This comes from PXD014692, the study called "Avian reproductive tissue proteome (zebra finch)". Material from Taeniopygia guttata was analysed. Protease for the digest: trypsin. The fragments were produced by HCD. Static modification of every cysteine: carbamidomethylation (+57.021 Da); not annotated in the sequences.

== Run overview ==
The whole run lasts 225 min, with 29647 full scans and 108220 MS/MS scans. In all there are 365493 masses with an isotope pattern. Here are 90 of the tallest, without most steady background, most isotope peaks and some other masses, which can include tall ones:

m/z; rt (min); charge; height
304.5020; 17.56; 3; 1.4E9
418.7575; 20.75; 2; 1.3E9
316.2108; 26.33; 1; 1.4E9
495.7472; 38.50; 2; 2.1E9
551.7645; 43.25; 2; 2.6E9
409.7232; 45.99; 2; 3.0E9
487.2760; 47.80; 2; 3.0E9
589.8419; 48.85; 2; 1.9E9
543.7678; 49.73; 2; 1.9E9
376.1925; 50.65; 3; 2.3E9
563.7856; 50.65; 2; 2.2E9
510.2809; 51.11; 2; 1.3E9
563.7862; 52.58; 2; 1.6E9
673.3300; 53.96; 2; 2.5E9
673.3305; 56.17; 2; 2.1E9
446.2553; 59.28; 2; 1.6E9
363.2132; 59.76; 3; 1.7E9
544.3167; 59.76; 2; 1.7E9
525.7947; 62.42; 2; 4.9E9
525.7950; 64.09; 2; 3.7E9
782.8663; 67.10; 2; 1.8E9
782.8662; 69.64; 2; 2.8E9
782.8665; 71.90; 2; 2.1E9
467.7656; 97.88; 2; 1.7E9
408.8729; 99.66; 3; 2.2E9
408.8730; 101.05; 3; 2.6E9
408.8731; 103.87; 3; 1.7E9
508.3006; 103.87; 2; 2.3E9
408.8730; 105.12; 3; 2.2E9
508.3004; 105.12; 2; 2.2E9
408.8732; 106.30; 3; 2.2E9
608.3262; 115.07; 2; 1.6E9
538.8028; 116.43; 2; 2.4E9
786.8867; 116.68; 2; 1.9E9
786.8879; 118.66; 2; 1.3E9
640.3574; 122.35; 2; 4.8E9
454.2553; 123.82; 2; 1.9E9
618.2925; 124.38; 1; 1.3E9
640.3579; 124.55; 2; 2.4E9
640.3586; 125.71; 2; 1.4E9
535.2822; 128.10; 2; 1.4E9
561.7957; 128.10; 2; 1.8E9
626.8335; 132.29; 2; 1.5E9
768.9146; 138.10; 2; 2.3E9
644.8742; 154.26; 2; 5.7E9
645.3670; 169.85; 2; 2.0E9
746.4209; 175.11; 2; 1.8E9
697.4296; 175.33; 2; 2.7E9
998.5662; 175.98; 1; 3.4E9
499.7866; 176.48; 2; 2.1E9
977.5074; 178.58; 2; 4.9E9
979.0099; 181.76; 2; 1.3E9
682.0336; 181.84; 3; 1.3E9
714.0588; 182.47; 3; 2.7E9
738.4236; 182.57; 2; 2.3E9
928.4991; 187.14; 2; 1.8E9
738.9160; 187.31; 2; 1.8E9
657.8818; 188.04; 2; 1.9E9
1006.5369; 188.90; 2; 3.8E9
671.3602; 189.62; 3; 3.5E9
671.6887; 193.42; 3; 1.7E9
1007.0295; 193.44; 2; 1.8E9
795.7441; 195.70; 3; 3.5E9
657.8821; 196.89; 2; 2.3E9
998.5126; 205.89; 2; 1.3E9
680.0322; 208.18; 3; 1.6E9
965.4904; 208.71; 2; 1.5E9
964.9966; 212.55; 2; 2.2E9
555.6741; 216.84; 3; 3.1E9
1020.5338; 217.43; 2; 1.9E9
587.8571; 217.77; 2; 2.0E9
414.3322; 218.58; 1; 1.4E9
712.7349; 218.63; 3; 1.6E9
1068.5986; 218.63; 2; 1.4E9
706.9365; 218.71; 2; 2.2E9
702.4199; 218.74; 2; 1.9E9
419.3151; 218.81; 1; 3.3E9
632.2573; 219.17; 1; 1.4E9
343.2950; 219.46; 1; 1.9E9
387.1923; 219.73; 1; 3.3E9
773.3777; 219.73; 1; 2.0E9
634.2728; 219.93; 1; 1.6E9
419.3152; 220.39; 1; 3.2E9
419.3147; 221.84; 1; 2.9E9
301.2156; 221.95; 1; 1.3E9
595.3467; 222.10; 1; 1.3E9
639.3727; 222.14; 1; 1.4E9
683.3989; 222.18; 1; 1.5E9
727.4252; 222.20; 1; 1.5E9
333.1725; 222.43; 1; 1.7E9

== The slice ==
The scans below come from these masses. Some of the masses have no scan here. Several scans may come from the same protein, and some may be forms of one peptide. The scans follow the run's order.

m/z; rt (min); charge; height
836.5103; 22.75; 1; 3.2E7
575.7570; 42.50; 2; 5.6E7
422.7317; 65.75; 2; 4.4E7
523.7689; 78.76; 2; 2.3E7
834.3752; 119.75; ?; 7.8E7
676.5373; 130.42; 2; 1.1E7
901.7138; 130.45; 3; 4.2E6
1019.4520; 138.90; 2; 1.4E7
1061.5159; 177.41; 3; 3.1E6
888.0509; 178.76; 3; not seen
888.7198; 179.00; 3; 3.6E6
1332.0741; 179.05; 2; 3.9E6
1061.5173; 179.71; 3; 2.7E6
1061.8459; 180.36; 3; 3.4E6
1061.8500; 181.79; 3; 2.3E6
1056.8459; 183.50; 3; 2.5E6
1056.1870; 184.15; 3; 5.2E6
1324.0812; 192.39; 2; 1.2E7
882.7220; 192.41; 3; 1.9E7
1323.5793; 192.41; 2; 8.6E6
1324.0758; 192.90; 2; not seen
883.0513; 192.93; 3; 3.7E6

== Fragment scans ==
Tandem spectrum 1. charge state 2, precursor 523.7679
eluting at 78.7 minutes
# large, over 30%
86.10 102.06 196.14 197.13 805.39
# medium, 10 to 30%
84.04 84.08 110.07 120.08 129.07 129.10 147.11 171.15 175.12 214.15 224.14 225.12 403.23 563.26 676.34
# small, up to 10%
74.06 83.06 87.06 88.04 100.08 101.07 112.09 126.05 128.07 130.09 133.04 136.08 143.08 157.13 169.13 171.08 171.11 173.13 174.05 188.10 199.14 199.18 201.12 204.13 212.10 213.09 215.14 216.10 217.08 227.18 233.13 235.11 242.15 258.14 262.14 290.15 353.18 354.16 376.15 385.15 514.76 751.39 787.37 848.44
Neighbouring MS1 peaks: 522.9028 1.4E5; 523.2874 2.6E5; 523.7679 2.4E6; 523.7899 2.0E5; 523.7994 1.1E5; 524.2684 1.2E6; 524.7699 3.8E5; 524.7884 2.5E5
Fragment matches:
  175.12 y1 +R
  290.15 y2 +D
  403.23 y3 +L
  563.26 y4 +C
  676.34 y5 +L
  805.39 y6 +E
  242.15 b2 +QI
  787.37 y6-H2O
  224.14 b2-H2O
  225.12 b2-NH3
  353.18 b3-H2O
  354.16 b3-NH3
  101.07 a1
  214.15 a2
  514.76 precursor-H2O++
  84.04 immonium E-H2O
  86.10 immonium L/I
  88.04 immonium D
  102.06 immonium E
  112.09 immonium R-NH3
  133.04 immonium C(cam)
Putative peptide: QIELCLDR
Posterior probability: 0.99
Competing matches: n/a

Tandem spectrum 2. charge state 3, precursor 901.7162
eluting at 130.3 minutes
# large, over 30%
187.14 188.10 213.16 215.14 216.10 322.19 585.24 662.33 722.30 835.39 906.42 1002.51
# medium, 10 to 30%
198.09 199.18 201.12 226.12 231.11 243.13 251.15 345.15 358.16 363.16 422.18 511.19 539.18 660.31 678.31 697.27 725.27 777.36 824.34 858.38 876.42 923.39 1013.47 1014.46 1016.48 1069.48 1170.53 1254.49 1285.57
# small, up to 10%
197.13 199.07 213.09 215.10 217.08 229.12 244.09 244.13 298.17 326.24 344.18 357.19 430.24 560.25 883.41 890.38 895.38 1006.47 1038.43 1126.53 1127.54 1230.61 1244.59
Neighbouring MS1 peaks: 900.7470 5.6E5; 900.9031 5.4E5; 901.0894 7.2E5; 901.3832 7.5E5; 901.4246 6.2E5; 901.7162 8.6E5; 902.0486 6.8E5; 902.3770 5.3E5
Fragment matches:
  422.18 y3 +SCR
  585.24 y4 +Y
  722.30 y5 +H
  835.39 y6 +L
  906.42 y7 +A
  1069.48 y8 +Y
  1170.53 y9 +T
  1285.57 y10 +D
  890.38 y14++
  539.18 b5
  725.27 b6 +W
  824.34 b7 +V
  923.39 b8 +V
  1038.43 b9 +D
  1254.49 b11 +TD
  511.19 a5
  697.27 a6
  895.38 precursor-H2O+++
  322.19 internal ALH
Putative peptide: GNDDHWVVDTDYDTYALHYSCR at M+1
Posterior probability: 0.99
Competing matches: n/a

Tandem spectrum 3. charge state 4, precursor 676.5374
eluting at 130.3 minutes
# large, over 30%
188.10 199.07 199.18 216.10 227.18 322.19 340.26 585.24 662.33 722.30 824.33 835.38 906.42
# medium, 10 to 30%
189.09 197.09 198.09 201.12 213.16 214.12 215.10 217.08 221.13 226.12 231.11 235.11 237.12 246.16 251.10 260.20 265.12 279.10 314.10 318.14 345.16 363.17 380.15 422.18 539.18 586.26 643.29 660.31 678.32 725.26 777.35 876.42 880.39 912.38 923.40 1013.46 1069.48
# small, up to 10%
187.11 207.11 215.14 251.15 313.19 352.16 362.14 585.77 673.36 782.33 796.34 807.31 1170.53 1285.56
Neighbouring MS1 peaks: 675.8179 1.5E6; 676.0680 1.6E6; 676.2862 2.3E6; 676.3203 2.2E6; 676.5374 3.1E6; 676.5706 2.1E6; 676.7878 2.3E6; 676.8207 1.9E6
Fragment matches:
  422.18 y3 +SCR
  585.24 y4 +Y
  722.30 y5 +H
  835.38 y6 +L
  906.42 y7 +A
  1069.48 y8 +Y
  1170.53 y9 +T
  585.77 y9++
  1285.56 y10 +D
  643.29 y10++
  782.33 y12++ +DY
  539.18 b5
  725.26 b6 +W
  824.33 b7 +V
  923.40 b8 +V
  807.31 b7-NH3
  796.34 a7
  322.19 internal ALH
  362.14 internal TDY-H2O
  380.15 internal TDY
Putative peptide: GNDDHWVVDTDYDTYALHYSCR at M+1
Posterior probability: 0.99
Competing matches: n/a

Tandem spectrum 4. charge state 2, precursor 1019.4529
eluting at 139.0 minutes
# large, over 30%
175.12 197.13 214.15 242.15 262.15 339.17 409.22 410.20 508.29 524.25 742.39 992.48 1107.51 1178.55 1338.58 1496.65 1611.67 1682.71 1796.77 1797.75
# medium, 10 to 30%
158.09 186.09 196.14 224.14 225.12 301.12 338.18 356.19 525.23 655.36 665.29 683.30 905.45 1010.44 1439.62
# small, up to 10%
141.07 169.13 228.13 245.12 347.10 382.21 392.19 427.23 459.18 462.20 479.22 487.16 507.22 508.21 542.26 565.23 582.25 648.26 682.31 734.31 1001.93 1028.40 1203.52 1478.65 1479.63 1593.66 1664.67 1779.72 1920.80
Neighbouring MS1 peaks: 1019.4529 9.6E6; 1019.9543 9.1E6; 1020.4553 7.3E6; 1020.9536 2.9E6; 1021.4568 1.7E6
Fragment matches:
  175.12 y1 +R
  262.15 y2 +S
  409.22 y3 +F
  508.29 y4 +V
  655.36 y5 +F
  742.39 y6 +S
  905.45 y7 +Y
  992.48 y8 +S
  1107.51 y9 +D
  1178.55 y10 +A
  1338.58 y11 +C
  1439.62 y12 +T
  1496.65 y13 +G
  1611.67 y14 +D
  1682.71 y15 +A
  1796.77 y16 +N
  242.15 b2 +QL
  356.19 b3 +N
  427.23 b4 +A
  542.26 b5 +D
  158.09 y1-NH3
  245.12 y2-NH3
  392.19 y3-NH3
  1478.65 y13-H2O
  1479.63 y13-NH3
  1593.66 y14-H2O
  1779.72 y16-NH3
  224.14 b2-H2O
  225.12 b2-NH3
  338.18 b3-H2O
  339.17 b3-NH3
  410.20 b4-NH3
  524.25 b5-H2O
  525.23 b5-NH3
  582.25 b6-NH3
  682.31 b7-H2O
  683.30 b7-NH3
  1028.40 b10-H2O
  214.15 a2
  1010.44 precursor-H2O++
  186.09 internal NA
  228.13 internal LN
  301.12 internal NAD
  347.10 internal CAD
Putative peptide: QLNADGTCADSYSFVFSR
Posterior probability: 0.99
Competing matches: n/a

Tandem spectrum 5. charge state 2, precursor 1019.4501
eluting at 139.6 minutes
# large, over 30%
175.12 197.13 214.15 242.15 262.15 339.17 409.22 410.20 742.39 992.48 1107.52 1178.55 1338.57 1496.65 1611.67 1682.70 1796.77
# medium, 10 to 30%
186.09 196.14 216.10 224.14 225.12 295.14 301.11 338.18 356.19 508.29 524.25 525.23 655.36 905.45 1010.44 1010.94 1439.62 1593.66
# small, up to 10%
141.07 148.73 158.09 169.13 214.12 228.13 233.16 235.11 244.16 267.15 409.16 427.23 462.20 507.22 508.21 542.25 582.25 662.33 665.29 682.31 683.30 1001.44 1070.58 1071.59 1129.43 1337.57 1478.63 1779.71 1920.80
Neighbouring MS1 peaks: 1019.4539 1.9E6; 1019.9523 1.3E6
Same precursor as scan 4. The peaks in common include scan 4's y9, y10, y11, y12, y13, y14, y15 and y16.
Fragment matches:
  175.12 y1 +R
  262.15 y2 +S
  409.22 y3 +F
  508.29 y4 +V
  655.36 y5 +F
  742.39 y6 +S
  905.45 y7 +Y
  992.48 y8 +S
  1107.52 y9 +D
  1178.55 y10 +A
  1338.57 y11 +C
  1439.62 y12 +T
  1496.65 y13 +G
  1611.67 y14 +D
  1682.70 y15 +A
  1796.77 y16 +N
  242.15 b2 +QL
  356.19 b3 +N
  427.23 b4 +A
  542.25 b5 +D
  158.09 y1-NH3
  1478.63 y13-H2O
  1593.66 y14-H2O
  1779.71 y16-NH3
  224.14 b2-H2O
  225.12 b2-NH3
  338.18 b3-H2O
  339.17 b3-NH3
  410.20 b4-NH3
  524.25 b5-H2O
  525.23 b5-NH3
  582.25 b6-NH3
  682.31 b7-H2O
  683.30 b7-NH3
  214.15 a2
  1010.44 precursor-H2O++
  1010.94 precursor-NH3++
  186.09 internal NA
  228.13 internal LN
  235.11 internal SF
  301.11 internal NAD
Putative peptide: QLNADGTCADSYSFVFSR
Posterior probability: 0.99
Competing matches: n/a

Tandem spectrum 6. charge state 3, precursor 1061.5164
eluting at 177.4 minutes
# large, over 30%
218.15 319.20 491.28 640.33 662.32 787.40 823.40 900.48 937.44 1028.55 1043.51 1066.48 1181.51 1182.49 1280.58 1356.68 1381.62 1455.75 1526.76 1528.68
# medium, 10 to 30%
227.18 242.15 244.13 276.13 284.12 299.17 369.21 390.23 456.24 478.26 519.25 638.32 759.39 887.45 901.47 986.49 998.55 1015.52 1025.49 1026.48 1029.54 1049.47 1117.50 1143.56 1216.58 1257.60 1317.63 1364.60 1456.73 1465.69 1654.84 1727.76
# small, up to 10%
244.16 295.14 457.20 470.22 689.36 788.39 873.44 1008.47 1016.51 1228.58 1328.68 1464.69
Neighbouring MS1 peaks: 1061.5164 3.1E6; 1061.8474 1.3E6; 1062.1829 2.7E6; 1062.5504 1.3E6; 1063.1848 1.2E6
Fragment matches:
  218.15 y2 +AK
  319.20 y3 +T
  390.23 y4 +A
  491.28 y5 +T
  638.32 y6 +M(ox)
  823.40 y8 +GQ
  937.44 y9 +N
  1066.48 y10 +E
  1181.51 y11 +D
  1280.58 y12 +V
  1381.62 y13 +T
  1528.68 y14 +F
  1727.76 y16 +AQ
  244.13 b2 +KD
  470.22 b4 +PE
  640.33 b6 +GL
  787.40 b7 +F
  900.48 b8 +L
  1028.55 b9 +Q
  1143.56 b10 +D
  1257.60 b11 +N
  1356.68 b12 +V
  1455.75 b13 +V
  1526.76 b14 +A
  1654.84 b15 +Q
  901.47 b16++ +F
  873.44 y9-CH4SO
  1049.47 y10-NH3
  1216.58 y12-CH4SO
  1317.63 y13-CH4SO
  1364.60 y13-NH3
  1464.69 y14-CH4SO
  1328.68 a12
  276.13 internal QF
  284.12 internal PEG
  299.17 internal VAQ
  457.20 internal QDNV
  1465.69 y14-CH4SO M+1
Putative peptide: KDPEGLFLQDNVVAQFTVDENGQM(ox)TATAK
Posterior probability: 0.99
Competing matches: n/a

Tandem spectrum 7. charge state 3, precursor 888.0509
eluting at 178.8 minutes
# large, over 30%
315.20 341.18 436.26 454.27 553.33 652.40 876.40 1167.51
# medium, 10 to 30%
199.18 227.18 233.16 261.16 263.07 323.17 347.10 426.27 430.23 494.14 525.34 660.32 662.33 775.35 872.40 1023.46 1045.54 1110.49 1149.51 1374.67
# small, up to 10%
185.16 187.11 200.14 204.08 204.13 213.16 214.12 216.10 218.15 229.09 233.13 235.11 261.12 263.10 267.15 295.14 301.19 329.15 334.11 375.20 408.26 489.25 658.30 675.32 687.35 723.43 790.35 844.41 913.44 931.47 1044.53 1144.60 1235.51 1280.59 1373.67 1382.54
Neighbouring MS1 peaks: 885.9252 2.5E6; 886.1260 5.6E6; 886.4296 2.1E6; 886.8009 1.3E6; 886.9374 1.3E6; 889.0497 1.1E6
Fragment matches:
  218.15 y2 +AK
  315.20 y3 +P
  430.23 y4 +D
  660.32 y6 +TE
  775.35 y7 +D
  876.40 y8 +T
  1023.46 y9 +F
  1110.49 y10 +S
  1167.51 y11 +G
  1280.59 y12 +I
  261.16 b2 +LF
  375.20 b3 +N
  489.25 b4 +N
  675.32 b5 +W
  790.35 b6 +D
  1235.51 b10
  1382.54 b11 +M(ox)
  200.14 y2-H2O
  1149.51 y11-H2O
  658.30 b5-NH3
  872.40 b7-NH3
  233.16 a2
  334.11 internal ADM(ox)
  347.10 internal CAD
  494.14 internal CADM(ox)
Putative peptide: LFNNWDVCADM(ox)IGSFTDTEDPAK
Posterior probability: 0.99
Competing matches: n/a

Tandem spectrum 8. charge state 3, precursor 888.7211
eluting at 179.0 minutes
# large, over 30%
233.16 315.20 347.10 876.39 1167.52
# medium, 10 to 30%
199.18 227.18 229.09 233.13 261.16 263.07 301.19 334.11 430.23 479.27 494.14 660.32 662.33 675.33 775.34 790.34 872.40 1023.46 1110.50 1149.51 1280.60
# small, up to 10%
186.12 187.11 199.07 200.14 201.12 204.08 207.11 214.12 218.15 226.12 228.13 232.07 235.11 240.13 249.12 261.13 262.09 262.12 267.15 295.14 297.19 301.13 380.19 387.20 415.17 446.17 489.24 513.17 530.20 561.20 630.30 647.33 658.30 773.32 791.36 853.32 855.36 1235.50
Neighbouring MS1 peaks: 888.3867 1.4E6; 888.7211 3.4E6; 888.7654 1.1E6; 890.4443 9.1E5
Fragment matches:
  218.15 y2 +AK
  315.20 y3 +P
  430.23 y4 +D
  660.32 y6 +TE
  775.34 y7 +D
  876.39 y8 +T
  1023.46 y9 +F
  1110.50 y10 +S
  1167.52 y11 +G
  1280.60 y12 +I
  261.16 b2 +LF
  489.24 b4 +NN
  675.33 b5 +W
  1235.50 b10
  200.14 y2-H2O
  201.12 y2-NH3
  297.19 y3-H2O
  1149.51 y11-H2O
  658.30 b5-NH3
  773.32 b6-NH3
  872.40 b7-NH3
  233.16 a2
  647.33 a5
  204.08 internal CA-CO
  207.11 internal SF-CO
  229.09 internal NN
  232.07 internal CA
  233.13 internal M(ox)I-CO
  235.11 internal SF
  249.12 internal FT
  261.13 internal M(ox)I
  262.12 internal FN
  263.07 internal DM(ox)
  301.13 internal NW
  334.11 internal ADM(ox)
  347.10 internal CAD
  415.17 internal NNW
  446.17 internal DVCA
  494.14 internal CADM(ox)
  530.20 internal NNWD
Putative peptide: LFNNWDVCADM(ox)IGSFTDTEDPAK at M+2
Posterior probability: 0.99
Competing matches: n/a

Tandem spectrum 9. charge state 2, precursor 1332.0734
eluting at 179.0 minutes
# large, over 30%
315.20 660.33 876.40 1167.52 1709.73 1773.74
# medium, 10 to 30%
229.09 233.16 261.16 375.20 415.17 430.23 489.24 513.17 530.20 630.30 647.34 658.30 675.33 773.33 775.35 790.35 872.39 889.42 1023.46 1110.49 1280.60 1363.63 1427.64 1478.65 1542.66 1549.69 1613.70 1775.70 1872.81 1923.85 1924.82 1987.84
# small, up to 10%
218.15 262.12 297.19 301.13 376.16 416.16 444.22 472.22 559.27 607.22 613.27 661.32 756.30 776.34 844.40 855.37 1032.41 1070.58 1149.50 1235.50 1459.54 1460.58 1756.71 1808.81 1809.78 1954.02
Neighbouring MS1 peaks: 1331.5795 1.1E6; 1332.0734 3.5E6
Fragment matches:
  218.15 y2 +AK
  315.20 y3 +P
  430.23 y4 +D
  559.27 y5 +E
  660.33 y6 +T
  775.35 y7 +D
  876.40 y8 +T
  1023.46 y9 +F
  1110.49 y10 +S
  1167.52 y11 +G
  1280.60 y12 +I
  1427.64 y13 +M(ox)
  1542.66 y14 +D
  1613.70 y15 +A
  1773.74 y16 +C
  1872.81 y17 +V
  1987.84 y18 +D
  261.16 b2 +LF
  375.20 b3 +N
  489.24 b4 +N
  675.33 b5 +W
  790.35 b6 +D
  889.42 b7 +V
  297.19 y3-H2O
  1149.50 y11-H2O
  1363.63 y13-CH4SO
  1709.73 y16-CH4SO
  1756.71 y16-NH3
  1808.81 y17-CH4SO
  472.22 b4-NH3
  658.30 b5-NH3
  773.33 b6-NH3
  872.39 b7-NH3
  1032.41 b8-NH3
  233.16 a2
  229.09 internal NN
  262.12 internal FN
  301.13 internal NW
  376.16 internal FNN
  415.17 internal NNW
  416.16 internal NWD
  530.20 internal NNWD
Putative peptide: LFNNWDVCADM(ox)IGSFTDTEDPAK at M+1
Posterior probability: 0.99
Competing matches: n/a

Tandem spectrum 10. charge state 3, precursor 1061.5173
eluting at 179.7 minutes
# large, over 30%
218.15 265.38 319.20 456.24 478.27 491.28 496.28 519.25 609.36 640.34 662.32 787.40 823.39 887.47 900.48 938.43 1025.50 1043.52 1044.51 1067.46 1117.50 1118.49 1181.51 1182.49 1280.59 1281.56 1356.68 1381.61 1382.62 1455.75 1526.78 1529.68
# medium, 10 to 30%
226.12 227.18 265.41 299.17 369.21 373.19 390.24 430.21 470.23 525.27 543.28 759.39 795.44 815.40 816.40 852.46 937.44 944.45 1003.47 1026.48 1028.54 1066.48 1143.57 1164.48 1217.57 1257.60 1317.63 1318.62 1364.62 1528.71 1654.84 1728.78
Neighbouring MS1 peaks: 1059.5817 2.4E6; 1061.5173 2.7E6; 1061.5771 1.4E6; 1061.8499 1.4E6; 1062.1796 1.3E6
The same precursor as scan 6, but 2 min later. Shared peaks include scan 6's y5, y8, y9, y10, y11, y12, y13 and y14.
Fragment matches:
  218.15 y2 +AK
  319.20 y3 +T
  390.24 y4 +A
  491.28 y5 +T
  823.39 y8 +GQM(ox)
  937.44 y9 +N
  1066.48 y10 +E
  1181.51 y11 +D
  1280.59 y12 +V
  1381.61 y13 +T
  1528.71 y14 +F
  470.23 b4
  640.34 b6 +GL
  787.40 b7 +F
  900.48 b8 +L
  1028.54 b9 +Q
  1143.57 b10 +D
  1257.60 b11 +N
  1356.68 b12 +V
  1455.75 b13 +V
  1526.78 b14 +A
  1654.84 b15 +Q
  1164.48 y11-NH3
  1317.63 y13-CH4SO
  1364.62 y13-NH3
  226.12 b2-H2O
  299.17 internal VAQ
Putative peptide: KDPEGLFLQDNVVAQFTVDENGQM(ox)TATAK
Posterior probability: 0.99
Competing matches: n/a

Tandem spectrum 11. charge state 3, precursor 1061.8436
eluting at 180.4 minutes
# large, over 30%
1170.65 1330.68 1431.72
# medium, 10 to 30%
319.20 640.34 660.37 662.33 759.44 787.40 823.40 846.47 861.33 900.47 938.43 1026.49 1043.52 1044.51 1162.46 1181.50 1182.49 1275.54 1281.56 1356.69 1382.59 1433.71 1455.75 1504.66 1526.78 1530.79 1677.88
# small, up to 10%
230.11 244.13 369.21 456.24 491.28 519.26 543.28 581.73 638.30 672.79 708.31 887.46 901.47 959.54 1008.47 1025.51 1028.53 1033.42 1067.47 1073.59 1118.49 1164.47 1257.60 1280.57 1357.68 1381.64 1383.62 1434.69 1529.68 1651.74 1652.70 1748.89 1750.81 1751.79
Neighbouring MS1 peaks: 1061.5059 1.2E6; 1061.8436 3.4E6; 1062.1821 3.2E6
Relative to scan 10, the neutral mass is about 0.98 Da heavier. Shared peaks include scan 10's b9, b11, b12, b13, b14, y3, y5 and y8. Shifted by that mass: that scan's y9 to 938.43, y10 to 1067.47, y11 to 1182.49, y12 to 1281.56, y13 to 1382.59.
Fragment matches:
  319.20 y3 +TAK
  491.28 y5 +TA
  823.40 y8 +GQM(ox)
  938.43 y9 +N(deam)
  1067.47 y10 +E
  1182.49 y11 +D
  1281.56 y12 +V
  1382.59 y13 +T
  1529.68 y14 +F
  1357.68 y25++
  244.13 b2 +KD
  640.34 b6
  787.40 b7 +F
  900.47 b8 +L
  1028.53 b9 +Q
  1257.60 b11 +DN
  1356.69 b12 +V
  1455.75 b13 +V
  1526.78 b14 +A
  901.47 b16++ +QF
  1118.49 y11-CH4SO
  1164.47 y11-H2O
Putative peptide: KDPEGLFLQDNVVAQFTVDEN(deam)GQM(ox)TATAK
Posterior probability: 0.98
Competing matches: n/a

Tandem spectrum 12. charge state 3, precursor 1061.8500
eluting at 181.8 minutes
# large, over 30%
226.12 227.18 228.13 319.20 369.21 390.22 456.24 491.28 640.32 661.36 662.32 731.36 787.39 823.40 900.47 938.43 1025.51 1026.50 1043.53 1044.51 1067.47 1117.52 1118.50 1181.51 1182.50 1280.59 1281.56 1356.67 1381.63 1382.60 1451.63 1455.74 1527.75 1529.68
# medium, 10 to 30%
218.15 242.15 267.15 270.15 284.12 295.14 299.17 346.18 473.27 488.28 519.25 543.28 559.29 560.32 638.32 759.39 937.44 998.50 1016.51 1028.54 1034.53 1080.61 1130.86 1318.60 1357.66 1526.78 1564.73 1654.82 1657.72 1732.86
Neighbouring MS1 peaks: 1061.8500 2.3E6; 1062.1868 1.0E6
Same precursor as scan 11. Shared peaks include that scan's y8, y9, y10, y11, y12, y13, y14 and y25++.
Fragment matches:
  218.15 y2 +AK
  319.20 y3 +T
  491.28 y5 +TA
  638.32 y6 +M(ox)
  823.40 y8 +GQ
  938.43 y9 +N(deam)
  1067.47 y10 +E
  1182.50 y11 +D
  1281.56 y12 +V
  1382.60 y13 +T
  1529.68 y14 +F
  1657.72 y15 +Q
  1357.66 y25++
  640.32 b6
  787.39 b7 +F
  900.47 b8 +L
  1028.54 b9 +Q
  1356.67 b12 +DNV
  1455.74 b13 +V
  1526.78 b14 +A
  1654.82 b15 +Q
  473.27 y5-H2O
  759.39 y8-CH4SO
  1118.50 y11-CH4SO
  226.12 b2-H2O
  242.15 internal LQ
  284.12 internal PEG
  299.17 internal VAQ
Putative peptide: KDPEGLFLQDNVVAQFTVDEN(deam)GQM(ox)TATAK
Posterior probability: 0.95
Competing matches: n/a

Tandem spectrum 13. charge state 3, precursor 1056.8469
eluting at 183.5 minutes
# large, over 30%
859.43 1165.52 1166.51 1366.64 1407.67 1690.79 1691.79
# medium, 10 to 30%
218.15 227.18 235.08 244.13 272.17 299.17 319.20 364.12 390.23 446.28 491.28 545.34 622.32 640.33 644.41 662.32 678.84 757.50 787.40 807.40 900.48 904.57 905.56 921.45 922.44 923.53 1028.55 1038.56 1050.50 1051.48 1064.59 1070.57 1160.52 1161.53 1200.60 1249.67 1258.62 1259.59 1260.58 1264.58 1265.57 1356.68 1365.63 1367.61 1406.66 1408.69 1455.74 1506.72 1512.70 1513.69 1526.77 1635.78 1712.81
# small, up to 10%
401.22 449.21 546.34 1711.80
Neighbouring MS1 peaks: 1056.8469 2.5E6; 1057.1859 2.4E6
Fragment matches:
  218.15 y2 +AK
  319.20 y3 +T
  390.23 y4 +A
  491.28 y5 +T
  622.32 y6 +M
  807.40 y8 +GQ
  921.45 y9 +N
  1050.50 y10 +E
  1165.52 y11 +D
  1264.58 y12 +V
  1365.63 y13 +T
  1512.70 y14 +F
  1711.80 y16 +AQ
  244.13 b2 +KD
  640.33 b6
  787.40 b7 +F
  900.48 b8 +L
  1028.55 b9 +Q
  1356.68 b12 +DNV
  678.84 b12++
  1455.74 b13 +V
  1526.77 b14 +A
  299.17 internal VAQ
  1166.51 y11 M+1
  1366.64 y13 M+1
  1513.69 y14 M+1
  1712.81 y16 M+1
Putative peptide: KDPEGLFLQDNVVAQFTVDENGQMTATAK at M+2
Posterior probability: 0.90
Competing matches: KDPEGLFLQDNVVAQ(deam)FTVDENGQMTATAK at M+1 (confidence 0.10)
The 1 Da shift has two readings: isotope or deamidation.

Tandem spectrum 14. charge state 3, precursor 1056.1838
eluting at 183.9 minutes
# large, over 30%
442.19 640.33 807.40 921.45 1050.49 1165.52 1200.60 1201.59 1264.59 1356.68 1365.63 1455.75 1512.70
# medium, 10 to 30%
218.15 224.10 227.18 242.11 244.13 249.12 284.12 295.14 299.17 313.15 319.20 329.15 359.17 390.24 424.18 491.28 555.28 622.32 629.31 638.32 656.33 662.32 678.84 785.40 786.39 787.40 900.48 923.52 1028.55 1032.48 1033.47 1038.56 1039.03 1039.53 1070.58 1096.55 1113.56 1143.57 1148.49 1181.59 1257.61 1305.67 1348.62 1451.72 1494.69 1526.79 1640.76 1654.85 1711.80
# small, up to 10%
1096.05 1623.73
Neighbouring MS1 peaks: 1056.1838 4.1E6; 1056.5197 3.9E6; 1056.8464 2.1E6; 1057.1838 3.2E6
Against scan 6, the neutral mass is about 16.00 Da lighter. Shared peaks include that scan's b12, b13, b14, b15, y2, y3, y4 and y5. Shifted by that mass: that scan's y6 to 622.32, y8 to 807.40, y9 to 921.45, y10 to 1050.49, y11 to 1165.52.
Fragment matches:
  218.15 y2 +AK
  319.20 y3 +T
  390.24 y4 +A
  491.28 y5 +T
  622.32 y6 +M
  807.40 y8 +GQ
  921.45 y9 +N
  1050.49 y10 +E
  1165.52 y11 +D
  1264.59 y12 +V
  1365.63 y13 +T
  1512.70 y14 +F
  1640.76 y15 +Q
  1711.80 y16 +A
  244.13 b2 +KD
  640.33 b6
  787.40 b7 +F
  900.48 b8 +L
  1028.55 b9 +Q
  1143.57 b10 +D
  1257.61 b11 +N
  629.31 b11++
  1356.68 b12 +V
  678.84 b12++
  1455.75 b13 +V
  1526.79 b14 +A
  1654.85 b15 +Q
  1032.48 y10-H2O
  1033.47 y10-NH3
  1148.49 y11-NH3
  1348.62 y13-NH3
  1494.69 y14-H2O
  1623.73 y15-NH3
  249.12 internal FT
  284.12 internal PEG
  299.17 internal VAQ
  329.15 internal DNV
Putative peptide: KDPEGLFLQDNVVAQFTVDENGQMTATAK
Posterior probability: 0.99
Competing matches: n/a

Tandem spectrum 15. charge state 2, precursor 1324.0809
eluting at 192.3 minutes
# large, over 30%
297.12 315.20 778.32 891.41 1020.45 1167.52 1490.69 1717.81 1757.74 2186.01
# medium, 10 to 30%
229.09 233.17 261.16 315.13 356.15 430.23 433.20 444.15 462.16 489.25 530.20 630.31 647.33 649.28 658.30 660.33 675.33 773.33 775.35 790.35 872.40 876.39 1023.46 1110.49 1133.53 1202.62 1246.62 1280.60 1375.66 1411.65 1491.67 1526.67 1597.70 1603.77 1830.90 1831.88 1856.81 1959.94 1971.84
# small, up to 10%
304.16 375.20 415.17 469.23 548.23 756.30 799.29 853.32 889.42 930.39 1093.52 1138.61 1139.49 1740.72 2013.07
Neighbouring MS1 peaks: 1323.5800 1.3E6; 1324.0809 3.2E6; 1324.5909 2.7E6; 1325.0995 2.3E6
Fragment matches:
  315.20 y3 +PAK
  430.23 y4 +D
  660.33 y6 +TE
  775.35 y7 +D
  876.39 y8 +T
  1023.46 y9 +F
  1110.49 y10 +S
  1167.52 y11 +G
  1280.60 y12 +I
  1411.65 y13 +M
  1526.67 y14 +D
  1597.70 y15 +A
  1757.74 y16 +C
  1856.81 y17 +V
  1971.84 y18 +D
  261.16 b2 +LF
  375.20 b3 +N
  489.25 b4 +N
  675.33 b5 +W
  790.35 b6 +D
  889.42 b7 +V
  1740.72 y16-NH3
  658.30 b5-NH3
  773.33 b6-NH3
  872.40 b7-NH3
  233.17 a2
  647.33 a5
  229.09 internal NN
  415.17 internal NNW
  530.20 internal NNWD
Putative peptide: LFNNWDVCADMIGSFTDTEDPAK at M+1
Posterior probability: 0.99
Competing matches: n/a

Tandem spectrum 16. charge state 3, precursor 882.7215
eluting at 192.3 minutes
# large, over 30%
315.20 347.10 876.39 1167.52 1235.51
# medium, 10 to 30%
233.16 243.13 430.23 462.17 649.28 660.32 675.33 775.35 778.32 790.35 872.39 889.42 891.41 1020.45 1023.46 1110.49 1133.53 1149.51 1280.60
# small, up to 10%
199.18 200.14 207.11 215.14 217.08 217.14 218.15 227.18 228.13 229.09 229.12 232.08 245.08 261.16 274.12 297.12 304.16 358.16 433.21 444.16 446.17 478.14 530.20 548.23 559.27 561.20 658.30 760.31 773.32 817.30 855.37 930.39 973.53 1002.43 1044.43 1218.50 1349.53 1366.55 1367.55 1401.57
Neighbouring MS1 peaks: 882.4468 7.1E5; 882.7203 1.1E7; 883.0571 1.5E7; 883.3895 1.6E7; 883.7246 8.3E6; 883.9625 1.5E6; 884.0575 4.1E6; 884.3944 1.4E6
Relative to scan 7, this peptide measures about 15.99 Da lighter. Shared peaks include scan 7's y4, y6, y7, y8, y9, y10, y11 and y12. Shifted by that mass: scan 7's b11 to 1366.55.
Fragment matches:
  218.15 y2 +AK
  315.20 y3 +P
  430.23 y4 +D
  559.27 y5 +E
  660.32 y6 +T
  775.35 y7 +D
  876.39 y8 +T
  1023.46 y9 +F
  1110.49 y10 +S
  1167.52 y11 +G
  1280.60 y12 +I
  261.16 b2 +LF
  675.33 b5 +NNW
  790.35 b6 +D
  889.42 b7 +V
  1235.51 b10 +CAD
  1366.55 b11 +M
  200.14 y2-H2O
  1149.51 y11-H2O
  658.30 b5-NH3
  773.32 b6-NH3
  872.39 b7-NH3
  1218.50 b10-NH3
  1349.53 b11-NH3
  233.16 a2
  217.08 internal TD
  229.09 internal NN
  232.08 internal CA
  245.08 internal ED
  347.10 internal CAD
  446.17 internal DVCA
  478.14 internal CADM
  530.20 internal NNWD
  1367.55 b11 M+1
Putative peptide: LFNNWDVCADMIGSFTDTEDPAK
Posterior probability: 0.99
Competing matches: n/a
Likely also present: EGQM(ox)PEELNLDELLELETDEER, 3+, precursor 883.07. Ions: y2 304.16, y3 433.21, b4 462.17, y4 548.23, y5 649.28, y6 778.32, b7 817.30, y7 891.41, b8 930.39, y8 1020.45, b9 1044.43, y9 1133.53

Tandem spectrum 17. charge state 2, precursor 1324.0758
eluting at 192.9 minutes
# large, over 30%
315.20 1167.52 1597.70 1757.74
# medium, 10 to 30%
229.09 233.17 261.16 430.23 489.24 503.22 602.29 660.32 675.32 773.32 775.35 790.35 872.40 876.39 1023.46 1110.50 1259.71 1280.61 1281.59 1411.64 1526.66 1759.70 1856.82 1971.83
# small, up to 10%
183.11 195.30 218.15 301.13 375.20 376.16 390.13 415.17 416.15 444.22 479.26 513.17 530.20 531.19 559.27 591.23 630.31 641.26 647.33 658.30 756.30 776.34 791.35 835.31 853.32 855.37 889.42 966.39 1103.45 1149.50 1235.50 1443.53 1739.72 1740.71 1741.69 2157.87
Fragment matches:
  218.15 y2 +AK
  315.20 y3 +P
  430.23 y4 +D
  559.27 y5 +E
  660.32 y6 +T
  775.35 y7 +D
  876.39 y8 +T
  1023.46 y9 +F
  1110.50 y10 +S
  1167.52 y11 +G
  1280.61 y12 +I
  1411.64 y13 +M
  1526.66 y14 +D
  1597.70 y15 +A
  1757.74 y16 +C
  1971.83 y18 +DV
  261.16 b2 +LF
  375.20 b3 +N
  489.24 b4 +N
  675.32 b5 +W
  790.35 b6 +D
  889.42 b7 +V
  1149.50 y11-H2O
  1739.72 y16-H2O
  1740.71 y16-NH3
  658.30 b5-NH3
  773.32 b6-NH3
  872.40 b7-NH3
  233.17 a2
  647.33 a5
  229.09 internal NN
  301.13 internal NW
  376.16 internal FNN
  415.17 internal NNW
  530.20 internal NNWD
Putative peptide: LFNNWDVCADMIGSFTDTEDPAK at M+1
Posterior probability: 0.99
Competing matches: n/a

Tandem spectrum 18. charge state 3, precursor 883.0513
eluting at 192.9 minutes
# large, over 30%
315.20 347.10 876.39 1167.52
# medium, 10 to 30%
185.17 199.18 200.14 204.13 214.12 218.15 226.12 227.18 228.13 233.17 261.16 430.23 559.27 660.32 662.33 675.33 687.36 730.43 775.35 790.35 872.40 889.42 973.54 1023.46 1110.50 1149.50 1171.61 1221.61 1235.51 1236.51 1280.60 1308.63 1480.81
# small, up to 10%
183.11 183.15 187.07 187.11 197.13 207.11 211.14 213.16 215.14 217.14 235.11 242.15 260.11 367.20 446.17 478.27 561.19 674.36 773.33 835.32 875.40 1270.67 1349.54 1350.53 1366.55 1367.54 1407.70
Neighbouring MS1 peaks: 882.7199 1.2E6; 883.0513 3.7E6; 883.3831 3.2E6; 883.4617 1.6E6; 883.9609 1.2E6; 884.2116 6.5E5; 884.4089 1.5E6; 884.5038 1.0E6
Fragment matches:
  218.15 y2 +AK
  315.20 y3 +P
  430.23 y4 +D
  559.27 y5 +E
  660.32 y6 +T
  775.35 y7 +D
  876.39 y8 +T
  1023.46 y9 +F
  1110.50 y10 +S
  1167.52 y11 +G
  1280.60 y12 +I
  261.16 b2 +LF
  675.33 b5 +NNW
  790.35 b6 +D
  889.42 b7 +V
  1235.51 b10 +CAD
  1366.55 b11 +M
  200.14 y2-H2O
  1149.50 y11-H2O
  773.33 b6-NH3
  872.40 b7-NH3
  1349.54 b11-NH3
  233.17 a2
  187.07 internal AD
  207.11 internal SF-CO
  235.11 internal SF
  260.11 internal VC
  347.10 internal CAD
  446.17 internal DVCA
  1236.51 b10 M+1
  1350.53 b11-NH3 M+1
Putative peptide: LFNNWDVCADMIGSFTDTEDPAK at M+1
Posterior probability: 0.99
Competing matches: n/a

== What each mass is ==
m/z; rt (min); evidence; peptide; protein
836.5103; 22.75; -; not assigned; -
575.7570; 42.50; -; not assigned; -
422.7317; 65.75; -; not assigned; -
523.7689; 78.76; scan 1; QIELCLDR; RBP4
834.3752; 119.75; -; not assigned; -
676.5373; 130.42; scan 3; GNDDHWVVDTDYDTYALHYSCR at M+1; RBP4
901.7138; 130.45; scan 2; GNDDHWVVDTDYDTYALHYSCR at M+1; RBP4
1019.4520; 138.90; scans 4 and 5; QLNADGTCADSYSFVFSR; RBP4
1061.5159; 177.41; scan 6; KDPEGLFLQDNVVAQFTVDENGQM(ox)TATAK; RBP4
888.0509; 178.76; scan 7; LFNNWDVCADM(ox)IGSFTDTEDPAK; RBP4
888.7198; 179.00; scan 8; LFNNWDVCADM(ox)IGSFTDTEDPAK at M+2; RBP4
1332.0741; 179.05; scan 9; LFNNWDVCADM(ox)IGSFTDTEDPAK at M+1; RBP4
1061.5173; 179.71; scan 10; KDPEGLFLQDNVVAQFTVDENGQM(ox)TATAK; RBP4
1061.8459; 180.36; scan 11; KDPEGLFLQDNVVAQFTVDEN(deam)GQM(ox)TATAK; RBP4
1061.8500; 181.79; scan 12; KDPEGLFLQDNVVAQFTVDEN(deam)GQM(ox)TATAK; RBP4
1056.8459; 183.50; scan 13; KDPEGLFLQDNVVAQFTVDENGQMTATAK at M+2; RBP4
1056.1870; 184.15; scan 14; KDPEGLFLQDNVVAQFTVDENGQMTATAK; RBP4
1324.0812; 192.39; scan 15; LFNNWDVCADMIGSFTDTEDPAK at M+1; RBP4
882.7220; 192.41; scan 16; LFNNWDVCADMIGSFTDTEDPAK; RBP4
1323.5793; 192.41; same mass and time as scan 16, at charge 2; LFNNWDVCADMIGSFTDTEDPAK; RBP4
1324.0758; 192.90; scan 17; LFNNWDVCADMIGSFTDTEDPAK at M+1; RBP4
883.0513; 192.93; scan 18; LFNNWDVCADMIGSFTDTEDPAK at M+1; RBP4

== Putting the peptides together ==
- Scans 1, 2, 3, 4, 5, 6, 7, 8, 9, 10, 11, 12, 13, 14, 15, 16, 17 and 18: 5 peptides of Retinol binding protein 4 (RBP4, H0ZEM3). These scans cover residues 70-98, 103-125, 140-179 and 196-203 of its 226 residues.